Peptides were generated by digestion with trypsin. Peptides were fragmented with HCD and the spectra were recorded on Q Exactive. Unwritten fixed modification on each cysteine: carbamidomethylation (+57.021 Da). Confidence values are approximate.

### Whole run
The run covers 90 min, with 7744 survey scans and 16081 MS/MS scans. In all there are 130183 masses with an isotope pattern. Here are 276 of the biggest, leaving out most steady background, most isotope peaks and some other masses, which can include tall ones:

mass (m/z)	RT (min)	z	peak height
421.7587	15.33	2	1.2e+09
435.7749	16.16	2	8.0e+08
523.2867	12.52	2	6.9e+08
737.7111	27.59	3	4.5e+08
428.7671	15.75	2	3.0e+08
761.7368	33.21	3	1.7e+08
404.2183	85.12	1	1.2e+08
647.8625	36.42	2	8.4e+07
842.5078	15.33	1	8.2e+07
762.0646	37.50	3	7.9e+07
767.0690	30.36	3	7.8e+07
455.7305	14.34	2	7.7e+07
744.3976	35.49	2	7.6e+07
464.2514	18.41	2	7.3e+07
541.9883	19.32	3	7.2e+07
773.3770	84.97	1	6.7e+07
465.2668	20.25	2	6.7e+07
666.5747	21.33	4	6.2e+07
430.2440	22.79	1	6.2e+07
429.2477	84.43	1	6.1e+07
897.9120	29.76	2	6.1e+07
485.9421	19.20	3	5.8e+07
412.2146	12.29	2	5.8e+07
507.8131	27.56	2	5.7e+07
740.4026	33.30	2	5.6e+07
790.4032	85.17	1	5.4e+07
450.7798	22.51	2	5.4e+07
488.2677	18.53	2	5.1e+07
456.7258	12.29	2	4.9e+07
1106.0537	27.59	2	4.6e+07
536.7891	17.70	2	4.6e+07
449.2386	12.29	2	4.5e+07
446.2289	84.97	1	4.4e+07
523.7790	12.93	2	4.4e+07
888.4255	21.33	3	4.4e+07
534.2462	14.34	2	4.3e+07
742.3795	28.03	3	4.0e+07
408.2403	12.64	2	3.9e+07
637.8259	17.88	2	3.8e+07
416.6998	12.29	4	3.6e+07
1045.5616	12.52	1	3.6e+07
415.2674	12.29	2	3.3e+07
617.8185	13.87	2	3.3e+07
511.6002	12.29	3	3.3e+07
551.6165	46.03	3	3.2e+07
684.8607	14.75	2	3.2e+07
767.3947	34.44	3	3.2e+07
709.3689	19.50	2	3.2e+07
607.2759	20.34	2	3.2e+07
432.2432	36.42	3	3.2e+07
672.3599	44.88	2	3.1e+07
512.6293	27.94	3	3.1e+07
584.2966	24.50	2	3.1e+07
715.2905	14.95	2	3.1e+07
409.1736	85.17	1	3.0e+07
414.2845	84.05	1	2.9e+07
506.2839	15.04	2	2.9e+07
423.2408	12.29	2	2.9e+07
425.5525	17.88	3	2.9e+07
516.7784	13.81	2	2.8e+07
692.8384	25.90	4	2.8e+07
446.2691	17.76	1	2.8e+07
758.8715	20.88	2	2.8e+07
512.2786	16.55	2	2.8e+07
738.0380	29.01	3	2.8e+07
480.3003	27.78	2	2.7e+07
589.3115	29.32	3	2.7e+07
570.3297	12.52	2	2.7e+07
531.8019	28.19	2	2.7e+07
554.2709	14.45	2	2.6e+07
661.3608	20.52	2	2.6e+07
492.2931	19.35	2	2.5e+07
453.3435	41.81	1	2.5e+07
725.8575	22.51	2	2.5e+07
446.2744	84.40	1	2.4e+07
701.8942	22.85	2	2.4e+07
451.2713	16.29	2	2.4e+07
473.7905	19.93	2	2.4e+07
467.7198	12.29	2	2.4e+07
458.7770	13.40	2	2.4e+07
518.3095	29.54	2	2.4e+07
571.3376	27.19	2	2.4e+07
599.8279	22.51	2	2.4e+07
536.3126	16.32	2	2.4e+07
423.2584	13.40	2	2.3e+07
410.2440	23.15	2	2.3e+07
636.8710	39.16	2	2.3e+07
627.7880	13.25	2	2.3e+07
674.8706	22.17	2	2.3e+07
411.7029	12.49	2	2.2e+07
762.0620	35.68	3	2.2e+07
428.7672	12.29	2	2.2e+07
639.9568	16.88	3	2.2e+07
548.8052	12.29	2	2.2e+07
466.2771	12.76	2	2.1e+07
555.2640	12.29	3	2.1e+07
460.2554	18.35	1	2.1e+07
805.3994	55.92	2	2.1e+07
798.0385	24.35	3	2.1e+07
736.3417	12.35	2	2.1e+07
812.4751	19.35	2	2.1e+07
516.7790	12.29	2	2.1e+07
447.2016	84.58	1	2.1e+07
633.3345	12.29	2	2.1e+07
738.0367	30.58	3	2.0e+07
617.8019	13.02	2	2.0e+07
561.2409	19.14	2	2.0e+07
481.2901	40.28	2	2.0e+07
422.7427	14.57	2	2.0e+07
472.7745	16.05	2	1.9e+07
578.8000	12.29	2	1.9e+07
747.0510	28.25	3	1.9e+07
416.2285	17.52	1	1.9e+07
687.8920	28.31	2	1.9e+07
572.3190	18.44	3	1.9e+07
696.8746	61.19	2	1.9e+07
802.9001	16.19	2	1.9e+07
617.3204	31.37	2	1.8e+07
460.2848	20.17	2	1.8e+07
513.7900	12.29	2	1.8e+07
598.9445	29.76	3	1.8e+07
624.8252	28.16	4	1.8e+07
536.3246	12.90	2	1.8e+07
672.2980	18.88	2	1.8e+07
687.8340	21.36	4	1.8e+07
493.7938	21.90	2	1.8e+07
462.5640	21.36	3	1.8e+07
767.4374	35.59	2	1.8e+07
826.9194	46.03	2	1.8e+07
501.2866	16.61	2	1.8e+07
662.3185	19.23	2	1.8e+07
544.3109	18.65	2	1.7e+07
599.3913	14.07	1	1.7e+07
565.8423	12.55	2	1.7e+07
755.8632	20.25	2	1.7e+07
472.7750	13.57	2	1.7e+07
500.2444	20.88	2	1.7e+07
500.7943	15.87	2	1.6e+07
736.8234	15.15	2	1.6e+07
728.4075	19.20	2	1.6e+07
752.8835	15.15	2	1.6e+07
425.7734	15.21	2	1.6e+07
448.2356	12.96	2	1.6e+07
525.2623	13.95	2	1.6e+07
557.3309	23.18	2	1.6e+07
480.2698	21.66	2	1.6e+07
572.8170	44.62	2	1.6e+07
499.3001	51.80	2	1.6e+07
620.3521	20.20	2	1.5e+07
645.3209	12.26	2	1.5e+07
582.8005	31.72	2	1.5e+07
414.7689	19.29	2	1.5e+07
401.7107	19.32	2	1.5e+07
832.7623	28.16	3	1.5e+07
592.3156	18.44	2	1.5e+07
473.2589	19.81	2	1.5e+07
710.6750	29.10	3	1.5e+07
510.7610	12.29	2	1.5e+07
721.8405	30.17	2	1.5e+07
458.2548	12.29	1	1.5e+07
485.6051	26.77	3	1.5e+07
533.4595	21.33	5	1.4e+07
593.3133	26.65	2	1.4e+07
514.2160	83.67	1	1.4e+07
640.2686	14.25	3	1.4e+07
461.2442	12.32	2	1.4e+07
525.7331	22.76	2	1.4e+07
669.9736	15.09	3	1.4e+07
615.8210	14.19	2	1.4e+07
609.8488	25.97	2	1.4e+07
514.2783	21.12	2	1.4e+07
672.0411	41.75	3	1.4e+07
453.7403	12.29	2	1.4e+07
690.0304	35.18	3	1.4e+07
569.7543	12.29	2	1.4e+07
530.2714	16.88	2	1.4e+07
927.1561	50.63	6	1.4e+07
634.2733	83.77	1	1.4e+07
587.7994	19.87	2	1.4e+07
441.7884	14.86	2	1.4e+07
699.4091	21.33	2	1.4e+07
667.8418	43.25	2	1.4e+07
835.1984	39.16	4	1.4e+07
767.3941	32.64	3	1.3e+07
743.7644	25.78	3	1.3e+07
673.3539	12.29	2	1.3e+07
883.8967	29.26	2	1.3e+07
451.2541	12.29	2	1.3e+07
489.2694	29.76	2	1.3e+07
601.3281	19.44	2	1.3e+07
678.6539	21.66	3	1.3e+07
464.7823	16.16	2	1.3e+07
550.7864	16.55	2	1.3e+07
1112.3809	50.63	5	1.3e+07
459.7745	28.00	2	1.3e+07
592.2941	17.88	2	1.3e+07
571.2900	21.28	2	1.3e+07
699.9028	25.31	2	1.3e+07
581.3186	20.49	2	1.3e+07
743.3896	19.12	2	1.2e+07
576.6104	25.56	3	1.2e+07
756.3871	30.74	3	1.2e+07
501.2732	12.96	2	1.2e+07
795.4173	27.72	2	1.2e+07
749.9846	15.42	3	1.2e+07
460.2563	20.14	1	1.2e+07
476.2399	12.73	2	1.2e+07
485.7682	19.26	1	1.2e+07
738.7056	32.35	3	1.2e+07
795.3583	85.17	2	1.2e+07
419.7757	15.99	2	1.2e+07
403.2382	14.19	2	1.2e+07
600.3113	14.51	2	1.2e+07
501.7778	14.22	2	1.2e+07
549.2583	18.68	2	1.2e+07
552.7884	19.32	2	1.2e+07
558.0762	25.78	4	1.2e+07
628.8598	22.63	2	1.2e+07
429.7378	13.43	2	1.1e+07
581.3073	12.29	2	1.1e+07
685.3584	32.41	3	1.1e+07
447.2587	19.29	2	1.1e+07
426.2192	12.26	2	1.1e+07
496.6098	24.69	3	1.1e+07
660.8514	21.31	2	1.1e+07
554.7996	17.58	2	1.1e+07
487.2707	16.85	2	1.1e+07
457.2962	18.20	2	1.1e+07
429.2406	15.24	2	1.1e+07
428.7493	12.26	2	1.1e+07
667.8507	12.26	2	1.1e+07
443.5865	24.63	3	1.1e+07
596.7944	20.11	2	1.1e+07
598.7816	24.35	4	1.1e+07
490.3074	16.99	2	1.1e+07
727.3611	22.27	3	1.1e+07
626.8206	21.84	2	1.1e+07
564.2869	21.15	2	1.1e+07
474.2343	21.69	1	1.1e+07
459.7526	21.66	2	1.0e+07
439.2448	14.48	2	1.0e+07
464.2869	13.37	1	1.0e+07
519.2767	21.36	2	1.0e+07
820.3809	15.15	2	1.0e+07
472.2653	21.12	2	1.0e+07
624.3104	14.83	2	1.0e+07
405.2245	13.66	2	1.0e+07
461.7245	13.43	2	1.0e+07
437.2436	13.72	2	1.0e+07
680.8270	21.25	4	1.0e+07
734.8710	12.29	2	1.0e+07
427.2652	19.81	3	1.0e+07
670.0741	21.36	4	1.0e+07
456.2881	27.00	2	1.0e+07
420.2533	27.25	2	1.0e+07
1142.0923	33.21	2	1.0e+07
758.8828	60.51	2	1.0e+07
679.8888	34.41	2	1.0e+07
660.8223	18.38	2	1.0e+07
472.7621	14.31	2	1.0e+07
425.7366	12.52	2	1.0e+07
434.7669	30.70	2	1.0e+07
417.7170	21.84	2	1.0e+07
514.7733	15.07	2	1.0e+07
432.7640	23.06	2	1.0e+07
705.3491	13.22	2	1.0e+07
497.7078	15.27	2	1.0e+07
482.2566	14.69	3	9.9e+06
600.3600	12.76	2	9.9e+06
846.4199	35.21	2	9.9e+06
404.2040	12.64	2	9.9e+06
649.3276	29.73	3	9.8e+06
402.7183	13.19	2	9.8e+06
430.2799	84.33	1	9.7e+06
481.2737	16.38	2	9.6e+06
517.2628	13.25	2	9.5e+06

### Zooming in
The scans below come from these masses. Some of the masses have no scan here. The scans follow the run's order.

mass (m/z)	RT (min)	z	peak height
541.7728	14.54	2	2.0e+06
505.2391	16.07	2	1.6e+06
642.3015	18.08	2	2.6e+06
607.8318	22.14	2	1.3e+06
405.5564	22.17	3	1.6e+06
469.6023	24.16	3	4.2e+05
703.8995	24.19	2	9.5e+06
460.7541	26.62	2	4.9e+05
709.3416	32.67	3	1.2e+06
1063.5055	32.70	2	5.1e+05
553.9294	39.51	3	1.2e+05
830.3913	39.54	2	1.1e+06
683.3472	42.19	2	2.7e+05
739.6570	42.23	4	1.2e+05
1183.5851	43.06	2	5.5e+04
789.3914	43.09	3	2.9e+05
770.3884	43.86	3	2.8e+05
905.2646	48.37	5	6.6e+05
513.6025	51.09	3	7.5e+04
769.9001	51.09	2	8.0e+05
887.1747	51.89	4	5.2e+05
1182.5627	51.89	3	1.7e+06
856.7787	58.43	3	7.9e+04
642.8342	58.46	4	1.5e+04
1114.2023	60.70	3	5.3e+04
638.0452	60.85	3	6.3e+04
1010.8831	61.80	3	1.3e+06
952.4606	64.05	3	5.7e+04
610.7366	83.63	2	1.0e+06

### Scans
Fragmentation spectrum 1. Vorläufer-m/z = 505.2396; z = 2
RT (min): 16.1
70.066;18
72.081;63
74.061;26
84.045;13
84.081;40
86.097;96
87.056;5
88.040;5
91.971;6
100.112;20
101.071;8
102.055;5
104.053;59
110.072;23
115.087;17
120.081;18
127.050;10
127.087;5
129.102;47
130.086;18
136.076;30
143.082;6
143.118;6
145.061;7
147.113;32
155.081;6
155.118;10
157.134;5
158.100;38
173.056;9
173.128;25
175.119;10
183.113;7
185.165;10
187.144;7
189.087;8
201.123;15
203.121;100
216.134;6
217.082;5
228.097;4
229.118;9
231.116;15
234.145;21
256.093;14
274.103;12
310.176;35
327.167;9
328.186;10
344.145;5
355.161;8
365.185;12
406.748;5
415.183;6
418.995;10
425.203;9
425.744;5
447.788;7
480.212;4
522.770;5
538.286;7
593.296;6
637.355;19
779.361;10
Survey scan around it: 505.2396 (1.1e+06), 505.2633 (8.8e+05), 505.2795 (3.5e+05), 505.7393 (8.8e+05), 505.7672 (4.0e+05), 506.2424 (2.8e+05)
Marked peaks: 147.113 y1; 234.145 y2; 365.185 y3; 480.212 y4; 593.296 y5; 779.361 y7; 231.116 b2; 129.102 y1-H2O; 130.086 y1-NH3; 216.134 y2-H2O; 203.121 a2; 201.123 int DI-CO; 229.118 int DI; 344.145 int DID; 415.183 int ADID; 72.081 imm V; 84.081 imm K-NH3; 86.097 imm L/I; 88.040 imm D; 104.053 imm M
Putative IDs:
1) MVADIDMSK 99%

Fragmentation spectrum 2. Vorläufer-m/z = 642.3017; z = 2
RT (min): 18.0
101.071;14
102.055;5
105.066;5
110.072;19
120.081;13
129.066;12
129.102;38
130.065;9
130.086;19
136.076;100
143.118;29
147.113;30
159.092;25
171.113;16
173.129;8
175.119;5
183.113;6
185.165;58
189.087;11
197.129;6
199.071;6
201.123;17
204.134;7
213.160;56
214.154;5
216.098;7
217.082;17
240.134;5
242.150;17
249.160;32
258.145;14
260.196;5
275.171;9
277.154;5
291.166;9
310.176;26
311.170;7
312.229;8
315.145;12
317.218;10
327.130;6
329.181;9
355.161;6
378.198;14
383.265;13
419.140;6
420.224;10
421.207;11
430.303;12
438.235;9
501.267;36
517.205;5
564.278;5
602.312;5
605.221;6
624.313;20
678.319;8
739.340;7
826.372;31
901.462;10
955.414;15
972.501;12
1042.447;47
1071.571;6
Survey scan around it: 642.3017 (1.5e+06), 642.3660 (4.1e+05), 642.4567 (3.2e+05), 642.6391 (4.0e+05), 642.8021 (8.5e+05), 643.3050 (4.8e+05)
Marked peaks: 147.113 y1; 310.176 y2; 438.235 y3; 624.313 y4; 739.340 y5; 826.372 y6; 955.414 y7; 1042.447 y8; 129.066 b2; 242.150 b3; 329.181 b4; 129.102 y1-H2O; 130.086 y1-NH3; 420.224 y3-H2O; 421.207 y3-NH3; 311.170 b4-H2O; 101.071 a2; 214.154 a3; 240.134 int GIS-H2O; 258.145 int GIS; 419.140 int SESD; 517.205 int SDWQ; 102.055 imm E; 136.076 imm Y; 159.092 imm W
Putative IDs:
1) AGISESDWQYK 99%

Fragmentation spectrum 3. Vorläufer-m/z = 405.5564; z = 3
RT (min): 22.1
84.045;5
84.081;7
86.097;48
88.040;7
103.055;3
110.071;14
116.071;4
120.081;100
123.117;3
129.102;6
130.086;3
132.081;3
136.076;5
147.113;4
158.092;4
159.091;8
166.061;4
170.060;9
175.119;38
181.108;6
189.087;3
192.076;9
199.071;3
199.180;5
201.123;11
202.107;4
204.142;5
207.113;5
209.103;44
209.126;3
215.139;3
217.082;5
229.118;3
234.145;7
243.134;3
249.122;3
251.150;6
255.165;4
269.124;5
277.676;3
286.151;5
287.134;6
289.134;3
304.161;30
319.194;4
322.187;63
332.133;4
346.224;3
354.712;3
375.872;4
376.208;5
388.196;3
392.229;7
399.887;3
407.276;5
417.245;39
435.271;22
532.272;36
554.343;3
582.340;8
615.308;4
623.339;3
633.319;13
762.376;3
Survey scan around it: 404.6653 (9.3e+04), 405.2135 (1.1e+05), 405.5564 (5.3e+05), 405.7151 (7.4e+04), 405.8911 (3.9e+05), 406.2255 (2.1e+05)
Marked peaks: 175.119 y1; 304.161 y2; 417.245 y3; 209.126 y3(2+); 532.272 y4; 633.319 y5; 209.103 b2; 322.187 b3; 435.271 b4; 582.340 b5; 158.092 y1-NH3; 286.151 y2-H2O; 287.134 y2-NH3; 615.308 y5-H2O; 762.376 y6-H2O; 181.108 a2; 407.276 a4; 554.343 a5; 189.087 int TD-CO; 199.071 int TD-H2O; 201.123 int DL-CO; 215.139 int LE-CO; 217.082 int TD; 229.118 int DL; 243.134 int LE; 249.122 int FT; 251.150 int HL; 84.045 imm E-H2O; 86.097 imm L/I; 88.040 imm D; 110.071 imm H; 120.081 imm F
Putative IDs:
1) AHLLFTDLER 99%

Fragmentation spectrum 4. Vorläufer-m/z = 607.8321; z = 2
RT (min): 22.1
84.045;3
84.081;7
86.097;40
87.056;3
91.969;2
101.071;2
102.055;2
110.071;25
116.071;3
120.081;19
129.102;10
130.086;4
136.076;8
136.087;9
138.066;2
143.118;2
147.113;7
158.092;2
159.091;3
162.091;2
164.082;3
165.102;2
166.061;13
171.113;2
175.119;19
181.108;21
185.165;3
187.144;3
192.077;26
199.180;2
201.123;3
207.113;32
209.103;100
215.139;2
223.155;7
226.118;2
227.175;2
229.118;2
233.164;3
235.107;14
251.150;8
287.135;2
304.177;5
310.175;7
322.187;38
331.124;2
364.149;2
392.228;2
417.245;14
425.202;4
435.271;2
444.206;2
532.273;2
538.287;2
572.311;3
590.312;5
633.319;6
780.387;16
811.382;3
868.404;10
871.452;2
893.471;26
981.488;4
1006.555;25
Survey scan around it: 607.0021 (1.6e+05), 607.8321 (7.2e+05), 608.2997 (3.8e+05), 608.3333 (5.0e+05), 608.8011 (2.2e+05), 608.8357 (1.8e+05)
The same neutral mass as scan 3, in a different charge state and at about the same time. Recurring here: scan 3's b2, b3, b4, y1, y3, y4 and y5.
Marked peaks: 175.119 y1; 417.245 y3; 532.273 y4; 633.319 y5; 780.387 y6; 893.471 y7; 1006.555 y8; 572.311 y9(2+); 209.103 b2; 322.187 b3; 435.271 b4; 158.092 y1-NH3; 287.135 y2-NH3; 304.177 b3-H2O; 181.108 a2; 199.180 int LL-CO; 201.123 int DL-CO; 223.155 int HL-CO; 227.175 int LL; 229.118 int DL; 251.150 int HL; 364.149 int FTD; 84.045 imm E-H2O; 86.097 imm L/I; 102.055 imm E; 110.071 imm H; 120.081 imm F
Putative IDs:
1) AHLLFTDLER 99%
Likely also present: SFIGSADIDYK/2 at m/z 608.30, with 147.113 y1; 235.107 b2; 310.175 y2; 425.202 y3; 538.287 y4; 811.382 y7; 868.404 y8; 981.488 y9

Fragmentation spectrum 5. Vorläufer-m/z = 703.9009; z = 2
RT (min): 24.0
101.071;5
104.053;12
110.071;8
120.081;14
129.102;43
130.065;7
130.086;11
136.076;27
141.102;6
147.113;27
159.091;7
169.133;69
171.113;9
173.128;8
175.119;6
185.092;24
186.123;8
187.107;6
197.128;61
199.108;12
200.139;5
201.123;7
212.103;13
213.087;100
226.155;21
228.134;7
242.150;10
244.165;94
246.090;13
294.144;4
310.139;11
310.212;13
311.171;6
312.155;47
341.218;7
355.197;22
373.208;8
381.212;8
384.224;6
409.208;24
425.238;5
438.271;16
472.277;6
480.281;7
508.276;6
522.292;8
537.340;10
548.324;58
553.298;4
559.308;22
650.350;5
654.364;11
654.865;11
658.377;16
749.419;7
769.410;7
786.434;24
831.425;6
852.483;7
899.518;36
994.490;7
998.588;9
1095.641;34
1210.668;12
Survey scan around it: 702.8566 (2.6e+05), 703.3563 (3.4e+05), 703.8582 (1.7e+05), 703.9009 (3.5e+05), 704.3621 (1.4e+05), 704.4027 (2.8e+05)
Marked peaks: 147.113 y1; 244.165 y2; 373.208 y3; 472.277 y4; 559.308 y5; 658.377 y6; 786.434 y7; 899.518 y8; 998.588 y9; 1095.641 y10; 548.324 y10(2+); 1210.668 y11; 654.364 y12(2+); 197.128 b2; 312.155 b3; 409.208 b4; 508.276 b5; 749.419 b7; 129.102 y1-H2O; 130.086 y1-NH3; 226.155 y2-H2O; 355.197 y3-H2O; 769.410 y7-NH3; 294.144 b3-H2O; 169.133 a2; 381.212 a4; 480.281 a5; 185.092 int PD-CO; 187.107 int VS; 200.139 int QV-CO; 213.087 int PD; 228.134 int QV; 242.150 int IQ; 310.139 int PDP; 310.212 int PVI; 341.218 int VIQ; 425.238 int DPVI; 438.271 int PVIQ; 522.292 int PDPVI; 537.340 int PVIQV; 650.350 int PDPVIQ; 101.071 imm Q; 654.865 y12(2+) isotope
Putative IDs:
1) VPDPVIQVSVEPK 99%

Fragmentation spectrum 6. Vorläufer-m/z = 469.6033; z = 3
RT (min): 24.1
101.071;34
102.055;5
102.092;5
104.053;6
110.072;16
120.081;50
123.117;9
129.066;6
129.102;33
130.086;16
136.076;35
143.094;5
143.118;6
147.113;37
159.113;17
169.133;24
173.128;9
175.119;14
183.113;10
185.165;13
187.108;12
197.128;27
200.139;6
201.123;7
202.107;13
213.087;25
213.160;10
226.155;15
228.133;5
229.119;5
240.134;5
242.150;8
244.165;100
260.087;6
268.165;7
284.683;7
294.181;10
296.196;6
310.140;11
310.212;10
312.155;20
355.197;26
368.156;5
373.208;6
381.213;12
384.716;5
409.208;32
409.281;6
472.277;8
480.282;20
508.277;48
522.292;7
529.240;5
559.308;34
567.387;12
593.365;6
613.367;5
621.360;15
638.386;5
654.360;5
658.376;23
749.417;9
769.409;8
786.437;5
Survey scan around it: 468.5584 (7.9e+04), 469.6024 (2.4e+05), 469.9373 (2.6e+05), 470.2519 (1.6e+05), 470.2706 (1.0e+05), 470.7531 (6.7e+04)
Same neutral mass as scan 5, in a different charge state and at about the same time. Shared peaks include that scan's y1, y2, y3, y4, y5, y6, y7 and y12(2+).
Marked peaks: 147.113 y1; 244.165 y2; 373.208 y3; 187.108 y3(2+); 472.277 y4; 559.308 y5; 658.376 y6; 786.437 y7; 654.360 y12(2+); 197.128 b2; 312.155 b3; 409.208 b4; 508.277 b5; 621.360 b6; 749.417 b7; 129.102 y1-H2O; 130.086 y1-NH3; 226.155 y2-H2O; 355.197 y3-H2O; 769.409 y7-NH3; 384.716 y7-H2O(2+); 169.133 a2; 381.213 a4; 480.282 a5; 593.365 a6; 185.165 int VI-CO; 200.139 int QV-CO; 201.123 int VE-CO; 213.087 int PD; 213.160 int VI; 228.133 int QV; 229.119 int VE; 242.150 int IQ; 310.140 int PDP; 310.212 int PVI; 522.292 int PDPVI; 101.071 imm Q; 102.055 imm E
Putative IDs:
1) VPDPVIQVSVEPK 99%

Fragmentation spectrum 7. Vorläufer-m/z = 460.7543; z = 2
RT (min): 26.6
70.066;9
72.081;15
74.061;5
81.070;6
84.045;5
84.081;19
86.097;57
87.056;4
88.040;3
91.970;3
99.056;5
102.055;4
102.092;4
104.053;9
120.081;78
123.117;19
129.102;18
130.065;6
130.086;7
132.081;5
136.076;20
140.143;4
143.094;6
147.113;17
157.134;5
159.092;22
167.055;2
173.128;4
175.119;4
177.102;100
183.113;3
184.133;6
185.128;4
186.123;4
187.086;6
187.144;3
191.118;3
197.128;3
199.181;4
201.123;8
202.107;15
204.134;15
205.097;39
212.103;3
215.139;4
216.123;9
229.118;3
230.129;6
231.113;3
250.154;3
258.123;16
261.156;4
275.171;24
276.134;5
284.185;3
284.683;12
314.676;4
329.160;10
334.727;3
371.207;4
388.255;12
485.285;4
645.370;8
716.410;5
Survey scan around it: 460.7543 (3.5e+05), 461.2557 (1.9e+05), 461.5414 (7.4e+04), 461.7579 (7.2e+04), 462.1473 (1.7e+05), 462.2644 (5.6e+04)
Marked peaks: 147.113 y1; 204.134 y2; 275.171 y3; 388.255 y4; 645.370 y6; 716.410 y7; 205.097 b2; 276.134 b3; 129.102 y1-H2O; 130.086 y1-NH3; 186.123 y2-H2O; 314.676 y6-NH3(2+); 187.086 b2-H2O; 258.123 b3-H2O; 177.102 a2; 157.134 int AL-CO; 185.128 int AL; 329.160 int AWA; 371.207 int WAL; 84.081 imm K-NH3; 86.097 imm L/I; 120.081 imm F; 159.092 imm W
Putative IDs:
1) GFAWALAGK 99%

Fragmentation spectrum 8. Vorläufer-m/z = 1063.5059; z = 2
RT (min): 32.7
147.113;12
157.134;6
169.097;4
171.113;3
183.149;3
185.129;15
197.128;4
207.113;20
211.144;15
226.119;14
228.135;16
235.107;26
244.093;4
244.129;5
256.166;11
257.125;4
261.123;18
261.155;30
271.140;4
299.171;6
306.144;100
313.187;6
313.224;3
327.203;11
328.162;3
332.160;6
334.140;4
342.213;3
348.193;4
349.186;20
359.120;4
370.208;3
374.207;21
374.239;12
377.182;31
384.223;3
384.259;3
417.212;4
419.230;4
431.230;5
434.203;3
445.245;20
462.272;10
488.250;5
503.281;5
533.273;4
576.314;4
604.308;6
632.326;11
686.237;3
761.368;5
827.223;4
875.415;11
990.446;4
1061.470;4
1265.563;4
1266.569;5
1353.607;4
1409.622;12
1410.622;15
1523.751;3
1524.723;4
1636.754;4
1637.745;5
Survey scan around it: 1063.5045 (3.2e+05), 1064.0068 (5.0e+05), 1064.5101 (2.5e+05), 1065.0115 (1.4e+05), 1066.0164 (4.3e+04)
Marked peaks: 147.113 y1; 261.155 y2; 374.239 y3; 503.281 y4; 632.326 y5; 761.368 y6; 875.415 y7; 990.446 y8; 1061.470 y9; 1265.563 y11; 1409.622 y13; 1636.754 y16; 306.144 b3; 377.182 b4; 604.308 b7; 244.129 y2-NH3; 349.186 a4; 576.314 a7; 157.134 int AL-CO; 171.113 int LG; 185.129 int AL; 207.113 int AY-CO; 228.135 int LN; 235.107 int AY; 244.093 int NE; 299.171 int ALGG; 334.140 int FAD; 348.193 int YAL; 359.120 int DNE; 419.230 int AYAL; 1266.569 y11 isotope; 1410.622 y13 isotope; 1637.745 y16 isotope
Putative IDs:
1) AAYALGGLGSGFADNEEELNK 99%

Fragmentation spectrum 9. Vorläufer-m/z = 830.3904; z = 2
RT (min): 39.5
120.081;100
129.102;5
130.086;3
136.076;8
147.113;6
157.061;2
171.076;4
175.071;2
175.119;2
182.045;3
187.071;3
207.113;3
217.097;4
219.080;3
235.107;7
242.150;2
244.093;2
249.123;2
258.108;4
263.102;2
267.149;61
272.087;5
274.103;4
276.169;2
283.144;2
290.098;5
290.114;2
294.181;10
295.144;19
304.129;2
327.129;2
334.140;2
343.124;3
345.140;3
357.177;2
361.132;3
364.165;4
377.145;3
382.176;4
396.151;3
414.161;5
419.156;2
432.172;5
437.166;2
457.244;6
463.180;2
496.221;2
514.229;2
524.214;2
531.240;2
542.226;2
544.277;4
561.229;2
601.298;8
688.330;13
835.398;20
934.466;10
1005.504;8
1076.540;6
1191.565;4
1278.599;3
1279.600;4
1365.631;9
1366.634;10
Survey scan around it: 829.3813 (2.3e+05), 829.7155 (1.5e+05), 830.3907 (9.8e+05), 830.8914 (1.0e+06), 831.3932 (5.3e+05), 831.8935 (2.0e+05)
Marked peaks: 147.113 y1; 294.181 y2; 457.244 y3; 544.277 y4; 601.298 y5; 688.330 y6; 835.398 y7; 934.466 y8; 1005.504 y9; 1076.540 y10; 1191.565 y11; 1278.599 y12; 1365.631 y13; 295.144 b2; 382.176 b3; 129.102 y1-H2O; 130.086 y1-NH3; 276.169 y2-H2O; 364.165 b3-H2O; 267.149 a2; 157.061 int SS-H2O; 175.071 int SS; 187.071 int DA; 207.113 int FS-CO; 217.097 int FS-H2O; 235.107 int FS; 242.150 int AAV; 258.108 int DAA; 272.087 int SSD-H2O; 274.103 int SDA; 290.098 int SSD; 345.140 int SDAA; 357.177 int DAAV; 437.166 int FSSD; 120.081 imm F; 136.076 imm Y; 1279.600 y12 isotope; 1366.634 y13 isotope
Putative IDs:
1) FFSSDAAVFSGSYFK 99%

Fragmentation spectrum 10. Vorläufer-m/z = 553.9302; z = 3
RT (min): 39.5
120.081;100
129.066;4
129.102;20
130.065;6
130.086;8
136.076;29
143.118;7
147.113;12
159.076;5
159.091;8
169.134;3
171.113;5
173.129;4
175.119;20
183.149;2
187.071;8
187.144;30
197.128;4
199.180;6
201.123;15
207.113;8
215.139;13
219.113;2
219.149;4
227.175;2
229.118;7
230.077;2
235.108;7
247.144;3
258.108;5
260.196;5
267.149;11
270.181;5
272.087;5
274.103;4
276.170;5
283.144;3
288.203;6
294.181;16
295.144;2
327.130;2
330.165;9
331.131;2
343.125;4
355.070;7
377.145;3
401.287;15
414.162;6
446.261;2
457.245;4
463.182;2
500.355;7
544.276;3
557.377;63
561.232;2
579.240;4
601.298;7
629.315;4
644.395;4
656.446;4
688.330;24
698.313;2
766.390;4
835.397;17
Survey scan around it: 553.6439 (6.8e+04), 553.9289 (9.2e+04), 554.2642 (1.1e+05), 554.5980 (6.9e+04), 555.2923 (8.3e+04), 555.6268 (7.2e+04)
The same neutral mass as scan 9, in a different charge state and at about the same time. Recurring here: that scan's b2, y1, y2, y3, y4, y5, y6 and y7.
Marked peaks: 147.113 y1; 294.181 y2; 457.245 y3; 544.276 y4; 601.298 y5; 688.330 y6; 835.397 y7; 295.144 b2; 129.102 y1-H2O; 130.086 y1-NH3; 276.170 y2-H2O; 267.149 a2; 258.108 int DAA; 274.103 int SDA; 120.081 imm F; 136.076 imm Y
Putative IDs:
1) FFSSDAAVFSGSYFK 99%

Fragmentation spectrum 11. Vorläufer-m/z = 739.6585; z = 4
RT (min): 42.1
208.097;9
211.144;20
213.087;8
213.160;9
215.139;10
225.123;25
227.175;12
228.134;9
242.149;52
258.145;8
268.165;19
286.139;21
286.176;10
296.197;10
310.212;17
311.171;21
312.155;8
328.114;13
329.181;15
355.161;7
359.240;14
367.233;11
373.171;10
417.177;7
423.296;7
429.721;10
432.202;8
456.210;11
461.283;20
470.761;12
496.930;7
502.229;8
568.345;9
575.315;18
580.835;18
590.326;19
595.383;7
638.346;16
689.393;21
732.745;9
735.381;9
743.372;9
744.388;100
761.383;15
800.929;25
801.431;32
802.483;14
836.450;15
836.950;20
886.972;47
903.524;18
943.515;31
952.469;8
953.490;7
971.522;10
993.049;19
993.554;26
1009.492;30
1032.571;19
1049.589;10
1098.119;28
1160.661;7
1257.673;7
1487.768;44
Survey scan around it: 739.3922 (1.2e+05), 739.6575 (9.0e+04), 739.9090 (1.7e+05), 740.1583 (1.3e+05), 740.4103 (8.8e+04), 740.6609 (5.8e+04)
Marked peaks: 461.283 y4; 590.326 y5; 689.393 y6; 802.483 y7; 268.165 y7(3+); 903.524 y8; 1032.571 y9; 1160.661 y10; 580.835 y10(2+); 638.346 y11(2+); 1487.768 y13; 744.388 y13(2+); 800.929 y14(2+); 836.450 y15(2+); 886.972 y16(2+); 943.515 y17(2+); 993.049 y18(2+); 1049.589 y19(2+); 1098.119 y20(2+); 1257.673 y23(2+); 242.149 b2; 329.181 b3; 761.383 b7; 971.522 b9; 735.381 y13-H2O(2+); 225.123 b2-NH3; 311.171 b3-H2O; 312.155 b3-NH3; 743.372 b7-H2O; 211.144 int PI; 213.087 int PD; 213.160 int IV; 215.139 int LT; 258.145 int KE; 286.139 int LGD; 286.176 int LTA; 310.212 int PIV; 328.114 int PDD; 355.161 int DKE-H2O; 373.171 int DKE; 417.177 int GDFP; 423.296 int PIVL; 456.210 int PDDK; 595.383 int PIVLTA; 801.431 y14(2+) isotope; 836.950 y15(2+) isotope; 993.554 y18(2+) isotope
Putative IDs:
1) LQSLGDFPIVLTALPDDKETLVEASKR 99%

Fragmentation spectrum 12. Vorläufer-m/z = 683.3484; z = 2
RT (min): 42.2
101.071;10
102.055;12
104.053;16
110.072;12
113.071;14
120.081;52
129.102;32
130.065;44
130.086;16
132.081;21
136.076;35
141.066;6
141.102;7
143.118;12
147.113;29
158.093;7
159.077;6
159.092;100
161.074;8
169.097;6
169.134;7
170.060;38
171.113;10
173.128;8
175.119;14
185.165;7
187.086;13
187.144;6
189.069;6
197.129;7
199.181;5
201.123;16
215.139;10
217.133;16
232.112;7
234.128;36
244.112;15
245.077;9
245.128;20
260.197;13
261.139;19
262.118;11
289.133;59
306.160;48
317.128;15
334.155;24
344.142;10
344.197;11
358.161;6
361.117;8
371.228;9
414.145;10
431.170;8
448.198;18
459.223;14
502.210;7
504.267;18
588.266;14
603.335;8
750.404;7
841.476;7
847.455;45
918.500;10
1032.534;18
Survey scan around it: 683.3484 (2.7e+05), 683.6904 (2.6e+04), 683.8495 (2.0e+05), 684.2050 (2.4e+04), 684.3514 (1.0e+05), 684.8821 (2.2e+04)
Marked peaks: 147.113 y1; 260.197 y2; 504.267 y4; 603.335 y5; 750.404 y6; 847.455 y7; 918.500 y8; 1032.534 y9; 334.155 b2; 448.198 b3; 129.102 y1-H2O; 130.086 y1-NH3; 371.228 y3-H2O; 431.170 b3-NH3; 502.210 b4-NH3; 306.160 a2; 344.197 int PFV; 358.161 int DEL; 459.223 int PFVD; 588.266 int PFVDE; 102.055 imm E; 120.081 imm F; 159.092 imm W
Putative IDs:
1) WFNAPFVDELK 99%

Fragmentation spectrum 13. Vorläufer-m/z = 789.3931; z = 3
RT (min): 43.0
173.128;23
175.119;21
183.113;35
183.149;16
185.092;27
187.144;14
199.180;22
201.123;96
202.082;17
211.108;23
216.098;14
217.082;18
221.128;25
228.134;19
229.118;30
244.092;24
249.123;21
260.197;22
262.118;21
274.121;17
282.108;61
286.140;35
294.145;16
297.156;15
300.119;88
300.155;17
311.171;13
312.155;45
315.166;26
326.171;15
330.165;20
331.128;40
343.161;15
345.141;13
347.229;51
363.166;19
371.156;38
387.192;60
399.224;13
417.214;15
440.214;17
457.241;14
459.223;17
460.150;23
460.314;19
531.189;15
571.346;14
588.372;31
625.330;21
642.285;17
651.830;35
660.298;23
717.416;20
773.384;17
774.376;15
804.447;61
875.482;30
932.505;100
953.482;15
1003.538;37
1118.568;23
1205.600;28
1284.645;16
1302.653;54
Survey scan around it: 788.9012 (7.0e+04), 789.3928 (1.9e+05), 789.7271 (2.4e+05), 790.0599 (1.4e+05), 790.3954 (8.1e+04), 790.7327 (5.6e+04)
Marked peaks: 260.197 y2; 347.229 y3; 460.314 y4; 588.372 y5; 717.416 y6; 804.447 y7; 875.482 y8; 932.505 y9; 1003.538 y10; 1118.568 y11; 1205.600 y12; 1302.653 y13; 651.830 y13(2+); 229.118 b2; 330.165 b3; 571.346 y5-NH3; 1284.645 y13-H2O; 211.108 b2-H2O; 312.155 b3-H2O; 459.223 b4-H2O; 660.298 b6-H2O; 773.384 b7-H2O; 201.123 a2; 185.092 int PS; 202.082 int NS; 216.098 int GAS; 217.082 int SE; 221.128 int TF-CO; 244.092 int DAG; 249.123 int TF; 262.118 int FN; 274.121 int LC; 282.108 int PSD-H2O; 297.156 int NSL-H2O; 300.119 int PSD; 315.166 int NSL; 345.141 int SEQ; 363.166 int TFN; 371.156 int PSDA; 460.150 int CPSD
Putative IDs:
1) EVTFNSLLCPSDAGASEQLSLK 99%

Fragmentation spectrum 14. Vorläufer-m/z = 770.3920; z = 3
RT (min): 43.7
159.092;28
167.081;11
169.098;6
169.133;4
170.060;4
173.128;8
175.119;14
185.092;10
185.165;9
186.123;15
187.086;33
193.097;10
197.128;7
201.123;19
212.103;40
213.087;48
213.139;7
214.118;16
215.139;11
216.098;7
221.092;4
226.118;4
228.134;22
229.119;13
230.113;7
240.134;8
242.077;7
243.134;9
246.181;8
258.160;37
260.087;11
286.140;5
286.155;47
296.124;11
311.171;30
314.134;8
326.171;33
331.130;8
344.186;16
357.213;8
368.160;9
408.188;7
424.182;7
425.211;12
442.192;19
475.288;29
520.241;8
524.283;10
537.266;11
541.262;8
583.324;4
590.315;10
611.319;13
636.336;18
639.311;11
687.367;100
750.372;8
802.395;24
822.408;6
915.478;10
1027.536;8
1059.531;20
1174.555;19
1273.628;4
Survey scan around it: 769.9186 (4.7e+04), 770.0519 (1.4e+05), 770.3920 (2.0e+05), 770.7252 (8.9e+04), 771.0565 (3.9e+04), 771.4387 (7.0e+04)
Marked peaks: 246.181 y2; 475.288 y4; 590.315 y5; 687.367 y6; 344.186 y6(2+); 802.395 y7; 915.478 y8; 1059.531 y10; 1174.555 y11; 1273.628 y12; 286.155 b2; 611.319 b5; 822.408 b7; 357.213 y3-NH3; 258.160 a2; 583.324 a5; 242.077 int DGS-H2O; 260.087 int DGS; 296.124 int PDT-H2O; 311.171 int PNV; 314.134 int PDT; 326.171 int PDL; 425.211 int PNVN; 442.192 int PDTQ; 524.283 int PNVNV; 537.266 int PDLPN; 541.262 int PDTQV; 636.336 int PDLPNV; 639.311 int PNVNVD; 159.092 imm W
Putative IDs:
1) VWPDLPNVNVDGSLDPDTQVK via the M+1 peak 95%

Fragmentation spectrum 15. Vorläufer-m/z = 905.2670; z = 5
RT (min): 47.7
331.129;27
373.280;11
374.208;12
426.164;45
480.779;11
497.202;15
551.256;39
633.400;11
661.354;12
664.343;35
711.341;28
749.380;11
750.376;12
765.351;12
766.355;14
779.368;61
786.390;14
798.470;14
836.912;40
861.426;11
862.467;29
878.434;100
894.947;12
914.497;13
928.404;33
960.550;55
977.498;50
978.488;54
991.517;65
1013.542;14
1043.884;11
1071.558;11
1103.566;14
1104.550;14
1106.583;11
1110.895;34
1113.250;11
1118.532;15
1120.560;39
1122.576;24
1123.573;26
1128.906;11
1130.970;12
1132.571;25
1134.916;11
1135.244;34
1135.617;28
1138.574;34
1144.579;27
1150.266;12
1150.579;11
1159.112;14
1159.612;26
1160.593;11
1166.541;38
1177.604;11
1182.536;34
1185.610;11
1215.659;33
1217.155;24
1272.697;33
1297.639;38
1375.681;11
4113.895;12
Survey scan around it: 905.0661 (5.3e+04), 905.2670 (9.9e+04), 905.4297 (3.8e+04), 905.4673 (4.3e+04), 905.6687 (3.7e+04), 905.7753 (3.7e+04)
Marked peaks: no ion series assigned
Putative IDs: not identified

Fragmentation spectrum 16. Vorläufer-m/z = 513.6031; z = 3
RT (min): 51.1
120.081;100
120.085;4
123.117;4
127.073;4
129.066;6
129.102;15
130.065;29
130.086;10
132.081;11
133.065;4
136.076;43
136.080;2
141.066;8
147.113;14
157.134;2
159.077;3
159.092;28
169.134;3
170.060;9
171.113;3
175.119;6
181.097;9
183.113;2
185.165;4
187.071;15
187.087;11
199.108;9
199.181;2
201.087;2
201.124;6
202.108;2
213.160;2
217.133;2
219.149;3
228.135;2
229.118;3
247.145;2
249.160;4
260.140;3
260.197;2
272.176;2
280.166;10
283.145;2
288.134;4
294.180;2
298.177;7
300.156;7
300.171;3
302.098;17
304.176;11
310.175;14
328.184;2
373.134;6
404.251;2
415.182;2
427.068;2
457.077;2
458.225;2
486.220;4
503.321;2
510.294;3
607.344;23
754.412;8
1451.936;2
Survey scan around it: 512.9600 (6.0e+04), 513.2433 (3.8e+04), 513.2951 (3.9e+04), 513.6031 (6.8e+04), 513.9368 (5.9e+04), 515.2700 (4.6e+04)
Marked peaks: 147.113 y1; 310.175 y2; 510.294 y4; 607.344 y5; 304.176 y5(2+); 754.412 y6; 187.071 b2; 302.098 b3; 373.134 b4; 486.220 b5; 129.102 y1-H2O; 130.086 y1-NH3; 159.077 a2; 458.225 a5; 171.113 int PT-CO; 181.097 int PT-H2O; 183.113 int TV-H2O; 199.108 int PT; 201.124 int TV; 272.176 int LW-CO; 280.166 int PTV-H2O; 298.177 int PTV; 300.156 int DAL; 300.171 int LW; 415.182 int DDAL; 120.081 imm F; 136.076 imm Y; 159.092 imm W
Putative IDs:
1) ADDALWLFPTVYK 99%

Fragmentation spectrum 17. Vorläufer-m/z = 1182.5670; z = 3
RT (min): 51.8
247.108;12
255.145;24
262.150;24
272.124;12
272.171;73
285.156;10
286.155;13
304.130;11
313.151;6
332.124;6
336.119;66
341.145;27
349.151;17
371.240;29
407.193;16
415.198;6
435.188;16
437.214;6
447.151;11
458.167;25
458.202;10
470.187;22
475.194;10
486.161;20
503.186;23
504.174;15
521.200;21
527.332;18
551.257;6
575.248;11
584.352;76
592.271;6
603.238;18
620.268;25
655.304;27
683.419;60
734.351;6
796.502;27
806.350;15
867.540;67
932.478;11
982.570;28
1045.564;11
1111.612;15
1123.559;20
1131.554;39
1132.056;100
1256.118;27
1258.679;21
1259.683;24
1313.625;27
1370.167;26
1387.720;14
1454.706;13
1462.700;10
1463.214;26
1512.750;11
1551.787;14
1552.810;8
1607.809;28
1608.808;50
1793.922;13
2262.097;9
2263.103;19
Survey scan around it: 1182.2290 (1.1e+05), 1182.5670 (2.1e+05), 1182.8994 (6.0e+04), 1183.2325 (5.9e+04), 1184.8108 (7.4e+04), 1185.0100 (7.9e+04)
Marked peaks: 272.171 y2; 371.240 y3; 527.332 y5; 584.352 y6; 683.419 y7; 796.502 y8; 867.540 y9; 982.570 y10; 1111.612 y11; 1258.679 y12; 1387.720 y13; 1607.809 y15; 2263.103 y21; 1132.056 y21(2+); 1256.118 y23(2+); 1313.625 y24(2+); 1370.167 y25(2+); 1463.214 y26(2+); 1512.750 y27(2+); 349.151 b3; 521.200 b5; 620.268 b6; 806.350 b7; 255.145 y2-NH3; 1454.706 y26-NH3(2+); 332.124 b3-NH3; 503.186 b5-H2O; 504.174 b5-NH3; 603.238 b6-NH3; 592.271 a6; 272.124 int GDV; 286.155 int VW; 336.119 int YGD; 415.198 int WID; 435.188 int YGDV; 458.202 int GDVW; 1259.683 y12 isotope; 1608.808 y15 isotope
Putative IDs:
1) GQYGDVWIDFTPN(+0.98)EEGKGYEFEDAIVGGVVPR via the M+1 peak 85%

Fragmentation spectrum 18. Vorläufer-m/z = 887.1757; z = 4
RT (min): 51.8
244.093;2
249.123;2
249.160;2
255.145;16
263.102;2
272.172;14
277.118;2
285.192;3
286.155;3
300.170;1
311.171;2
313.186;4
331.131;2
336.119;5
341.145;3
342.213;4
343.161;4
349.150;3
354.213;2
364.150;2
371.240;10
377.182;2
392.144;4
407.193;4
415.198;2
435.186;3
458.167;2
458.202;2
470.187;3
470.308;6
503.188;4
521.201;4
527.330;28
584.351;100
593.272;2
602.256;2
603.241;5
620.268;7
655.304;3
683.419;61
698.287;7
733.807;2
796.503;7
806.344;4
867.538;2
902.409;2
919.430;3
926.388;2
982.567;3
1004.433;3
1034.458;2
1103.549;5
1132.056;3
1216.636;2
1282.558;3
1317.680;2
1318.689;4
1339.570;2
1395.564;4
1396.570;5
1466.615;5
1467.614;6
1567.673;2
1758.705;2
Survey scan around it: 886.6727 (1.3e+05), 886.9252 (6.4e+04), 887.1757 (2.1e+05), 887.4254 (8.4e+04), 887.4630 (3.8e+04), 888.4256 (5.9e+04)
Marked peaks: 272.172 y2; 371.240 y3; 470.308 y4; 527.330 y5; 584.351 y6; 683.419 y7; 342.213 y7(2+); 796.503 y8; 867.538 y9; 982.567 y10; 349.150 b3; 521.201 b5; 620.268 b6; 806.344 b7; 919.430 b8; 1034.458 b9; 255.145 y2-NH3; 354.213 y3-NH3; 503.188 b5-H2O; 602.256 b6-H2O; 603.241 b6-NH3; 902.409 b8-NH3; 244.093 int NE; 249.123 int FT; 263.102 int DF; 277.118 int EF; 286.155 int VW; 300.170 int WI; 313.186 int VGGV; 336.119 int YGD; 341.145 int PNE; 364.150 int DFT; 392.144 int FED; 415.198 int WID; 435.186 int YGDV; 458.202 int GDVW; 470.187 int PNEE; 655.304 int PNEEGK
Putative IDs:
1) GQYGDVWIDFTPNEEGKGYEFEDAIVGGVVPR via the M+2 peak 60%
2) GQYGDVWIDFTPN(+0.98)EEGKGYEFEDAIVGGVVPR via the M+1 peak 40%

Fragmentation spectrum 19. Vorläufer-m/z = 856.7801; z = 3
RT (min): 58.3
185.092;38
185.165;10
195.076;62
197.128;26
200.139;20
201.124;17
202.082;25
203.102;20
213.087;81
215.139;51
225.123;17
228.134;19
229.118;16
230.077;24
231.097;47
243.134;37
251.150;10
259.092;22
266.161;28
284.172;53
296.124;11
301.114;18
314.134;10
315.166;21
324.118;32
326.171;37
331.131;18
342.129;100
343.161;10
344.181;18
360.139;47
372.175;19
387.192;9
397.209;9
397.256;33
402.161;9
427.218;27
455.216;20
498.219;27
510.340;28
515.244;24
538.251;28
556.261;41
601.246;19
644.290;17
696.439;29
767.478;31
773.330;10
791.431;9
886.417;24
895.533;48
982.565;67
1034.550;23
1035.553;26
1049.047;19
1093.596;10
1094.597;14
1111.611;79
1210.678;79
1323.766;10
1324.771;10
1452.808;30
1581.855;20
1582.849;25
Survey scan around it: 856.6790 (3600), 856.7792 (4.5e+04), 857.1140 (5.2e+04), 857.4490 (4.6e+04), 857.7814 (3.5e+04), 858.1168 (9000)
Marked peaks: 284.172 y2; 397.256 y3; 510.340 y4; 696.439 y6; 767.478 y7; 895.533 y9; 982.565 y10; 1111.611 y11; 1210.678 y12; 1323.766 y13; 1452.808 y14; 1581.855 y15; 791.431 y15(2+); 231.097 b2; 360.139 b3; 266.161 y2-H2O; 1093.596 y11-H2O; 213.087 b2-H2O; 342.129 b3-H2O; 455.216 b4-H2O; 556.261 b5-H2O; 203.102 a2; 197.128 int LT-H2O; 200.139 int NI-CO; 201.124 int VE-CO; 202.082 int DN-CO; 215.139 int LT; 225.123 int EL-H2O; 228.134 int NI; 229.118 int VE; 230.077 int DN; 243.134 int EL; 251.150 int LH; 259.092 int EE; 301.114 int ADN; 326.171 int TEL-H2O; 343.161 int DNI; 344.181 int TEL; 372.175 int IEE; 402.161 int TADN; 1324.771 y13 isotope; 1582.849 y15 isotope
Putative IDs:
1) ETELTADNIEEIVESGAASVLLHK 90%

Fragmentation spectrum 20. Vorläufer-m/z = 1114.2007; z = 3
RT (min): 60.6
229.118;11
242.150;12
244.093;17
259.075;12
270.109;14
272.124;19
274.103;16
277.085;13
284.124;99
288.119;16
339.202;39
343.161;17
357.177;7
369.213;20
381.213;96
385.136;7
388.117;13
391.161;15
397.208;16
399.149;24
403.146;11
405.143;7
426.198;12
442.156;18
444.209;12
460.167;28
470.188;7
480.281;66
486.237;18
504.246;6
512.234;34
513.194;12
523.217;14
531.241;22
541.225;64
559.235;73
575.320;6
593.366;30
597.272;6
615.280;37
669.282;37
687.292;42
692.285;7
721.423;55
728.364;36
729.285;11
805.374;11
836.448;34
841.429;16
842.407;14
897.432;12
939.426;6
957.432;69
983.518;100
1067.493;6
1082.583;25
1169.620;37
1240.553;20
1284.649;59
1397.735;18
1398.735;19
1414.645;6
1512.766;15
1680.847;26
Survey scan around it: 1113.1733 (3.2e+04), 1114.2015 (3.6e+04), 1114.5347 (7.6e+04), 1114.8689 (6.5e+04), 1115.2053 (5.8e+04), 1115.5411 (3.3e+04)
Marked peaks: 381.213 y3; 480.281 y4; 593.366 y5; 288.119 b3; 403.146 b4; 460.167 b5; 559.235 b6; 687.292 b7; 897.432 b9; 270.109 b3-H2O; 385.136 b4-H2O; 442.156 b5-H2O; 541.225 b6-H2O; 669.282 b7-H2O; 531.241 a6; 272.124 int DGV; 274.103 int TDG; 284.124 int DPA; 339.202 int QPI; 343.161 int IND; 357.177 int EIN; 397.208 int PADI; 399.149 int DPAD; 512.234 int PADID
Putative IDs:
1) DATDGVQPIQMEINDPADIDSVFDSAIVYAK via the M+3 peak 70%
2) DATDGVQPIQMEIN(+0.98)DPADIDSVFDSAIVYAK via the M+2 peak 15%

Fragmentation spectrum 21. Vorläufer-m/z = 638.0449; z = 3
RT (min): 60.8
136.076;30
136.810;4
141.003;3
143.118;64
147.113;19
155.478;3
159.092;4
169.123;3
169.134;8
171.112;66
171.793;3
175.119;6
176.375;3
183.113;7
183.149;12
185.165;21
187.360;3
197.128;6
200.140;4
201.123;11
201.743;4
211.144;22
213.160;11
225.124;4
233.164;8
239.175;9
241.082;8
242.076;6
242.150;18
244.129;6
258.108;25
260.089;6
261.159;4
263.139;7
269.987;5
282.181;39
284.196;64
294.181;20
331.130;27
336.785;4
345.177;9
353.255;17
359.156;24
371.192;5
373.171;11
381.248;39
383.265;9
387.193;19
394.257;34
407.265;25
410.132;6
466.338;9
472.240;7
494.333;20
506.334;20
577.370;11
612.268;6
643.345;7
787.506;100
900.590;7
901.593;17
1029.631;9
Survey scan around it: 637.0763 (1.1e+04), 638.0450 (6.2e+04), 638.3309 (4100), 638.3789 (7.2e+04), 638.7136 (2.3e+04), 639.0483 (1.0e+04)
Marked peaks: no ion series assigned
Putative IDs: unknown

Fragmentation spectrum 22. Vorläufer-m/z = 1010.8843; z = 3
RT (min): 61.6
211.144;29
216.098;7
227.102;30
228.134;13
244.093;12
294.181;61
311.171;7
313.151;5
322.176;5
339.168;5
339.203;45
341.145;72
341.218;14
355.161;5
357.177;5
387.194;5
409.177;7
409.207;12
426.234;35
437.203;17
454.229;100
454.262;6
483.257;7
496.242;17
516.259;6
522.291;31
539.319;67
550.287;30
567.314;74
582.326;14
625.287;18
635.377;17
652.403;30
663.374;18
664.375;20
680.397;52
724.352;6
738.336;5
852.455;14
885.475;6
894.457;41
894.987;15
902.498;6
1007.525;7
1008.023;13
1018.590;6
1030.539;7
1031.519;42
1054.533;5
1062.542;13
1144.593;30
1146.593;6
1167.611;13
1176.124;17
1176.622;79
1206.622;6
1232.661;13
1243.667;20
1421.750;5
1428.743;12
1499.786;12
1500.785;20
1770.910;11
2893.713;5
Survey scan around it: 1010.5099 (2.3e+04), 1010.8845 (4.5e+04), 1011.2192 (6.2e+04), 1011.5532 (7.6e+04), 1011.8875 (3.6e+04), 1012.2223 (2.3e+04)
Marked peaks: no ion series assigned
Putative IDs: no reliable match

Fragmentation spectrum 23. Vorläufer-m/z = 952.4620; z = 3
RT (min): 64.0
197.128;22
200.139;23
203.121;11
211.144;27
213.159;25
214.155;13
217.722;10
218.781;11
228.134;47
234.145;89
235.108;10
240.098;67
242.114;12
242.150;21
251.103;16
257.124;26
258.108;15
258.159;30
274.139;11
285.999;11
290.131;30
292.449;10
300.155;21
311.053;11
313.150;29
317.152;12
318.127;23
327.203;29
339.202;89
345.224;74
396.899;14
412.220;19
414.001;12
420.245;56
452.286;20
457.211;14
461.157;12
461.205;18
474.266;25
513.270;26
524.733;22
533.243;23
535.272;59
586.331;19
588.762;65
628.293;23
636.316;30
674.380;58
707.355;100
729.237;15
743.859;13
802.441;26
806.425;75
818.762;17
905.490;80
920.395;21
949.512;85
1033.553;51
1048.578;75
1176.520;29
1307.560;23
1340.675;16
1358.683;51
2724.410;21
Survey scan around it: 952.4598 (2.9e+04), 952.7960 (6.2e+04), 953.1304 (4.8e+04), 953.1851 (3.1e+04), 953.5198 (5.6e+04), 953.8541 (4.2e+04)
Marked peaks: 234.145 y2; 420.245 y4; 535.272 y5; 636.316 y6; 707.355 y7; 806.425 y8; 905.490 y9; 1033.553 y10; 513.270 b5; 628.293 b6; 920.395 b8; 1176.520 b10; 1307.560 b11; 274.139 int SVS; 313.150 int PSQ; 327.203 int VQV; 412.220 int PSQV
Putative IDs:
1) TPSQVDYEQQMVMWVQVVATDSVSK 99%

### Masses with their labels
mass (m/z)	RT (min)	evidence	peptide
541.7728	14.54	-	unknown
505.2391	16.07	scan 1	MVADIDMSK
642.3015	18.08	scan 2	AGISESDWQYK
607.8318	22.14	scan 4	AHLLFTDLER
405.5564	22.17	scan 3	AHLLFTDLER
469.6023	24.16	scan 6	VPDPVIQVSVEPK
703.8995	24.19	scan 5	VPDPVIQVSVEPK
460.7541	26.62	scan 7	GFAWALAGK
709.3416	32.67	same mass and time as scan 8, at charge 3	AAYALGGLGSGFADNEEELNK
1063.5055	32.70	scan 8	AAYALGGLGSGFADNEEELNK
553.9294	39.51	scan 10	FFSSDAAVFSGSYFK
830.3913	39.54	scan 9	FFSSDAAVFSGSYFK
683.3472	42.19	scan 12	WFNAPFVDELK
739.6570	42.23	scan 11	LQSLGDFPIVLTALPDDKETLVEASKR
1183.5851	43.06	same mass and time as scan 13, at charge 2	EVTFNSLLCPSDAGASEQLSLK
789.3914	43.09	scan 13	EVTFNSLLCPSDAGASEQLSLK
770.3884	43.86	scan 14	VWPDLPNVNVDGSLDPDTQVK via the M+1 peak
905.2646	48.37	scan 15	unknown
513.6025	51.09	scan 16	ADDALWLFPTVYK
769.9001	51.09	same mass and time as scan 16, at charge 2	ADDALWLFPTVYK
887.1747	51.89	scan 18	GQYGDVWIDFTPNEEGKGYEFEDAIVGGVVPR via the M+2 peak (uncertain)
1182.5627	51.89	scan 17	GQYGDVWIDFTPN(+0.98)EEGKGYEFEDAIVGGVVPR via the M+1 peak
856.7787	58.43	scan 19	ETELTADNIEEIVESGAASVLLHK
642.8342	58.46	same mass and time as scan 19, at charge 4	ETELTADNIEEIVESGAASVLLHK
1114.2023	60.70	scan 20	DATDGVQPIQMEINDPADIDSVFDSAIVYAK via the M+3 peak (uncertain)
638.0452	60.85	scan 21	unknown
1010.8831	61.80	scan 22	unknown
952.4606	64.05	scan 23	TPSQVDYEQQMVMWVQVVATDSVSK
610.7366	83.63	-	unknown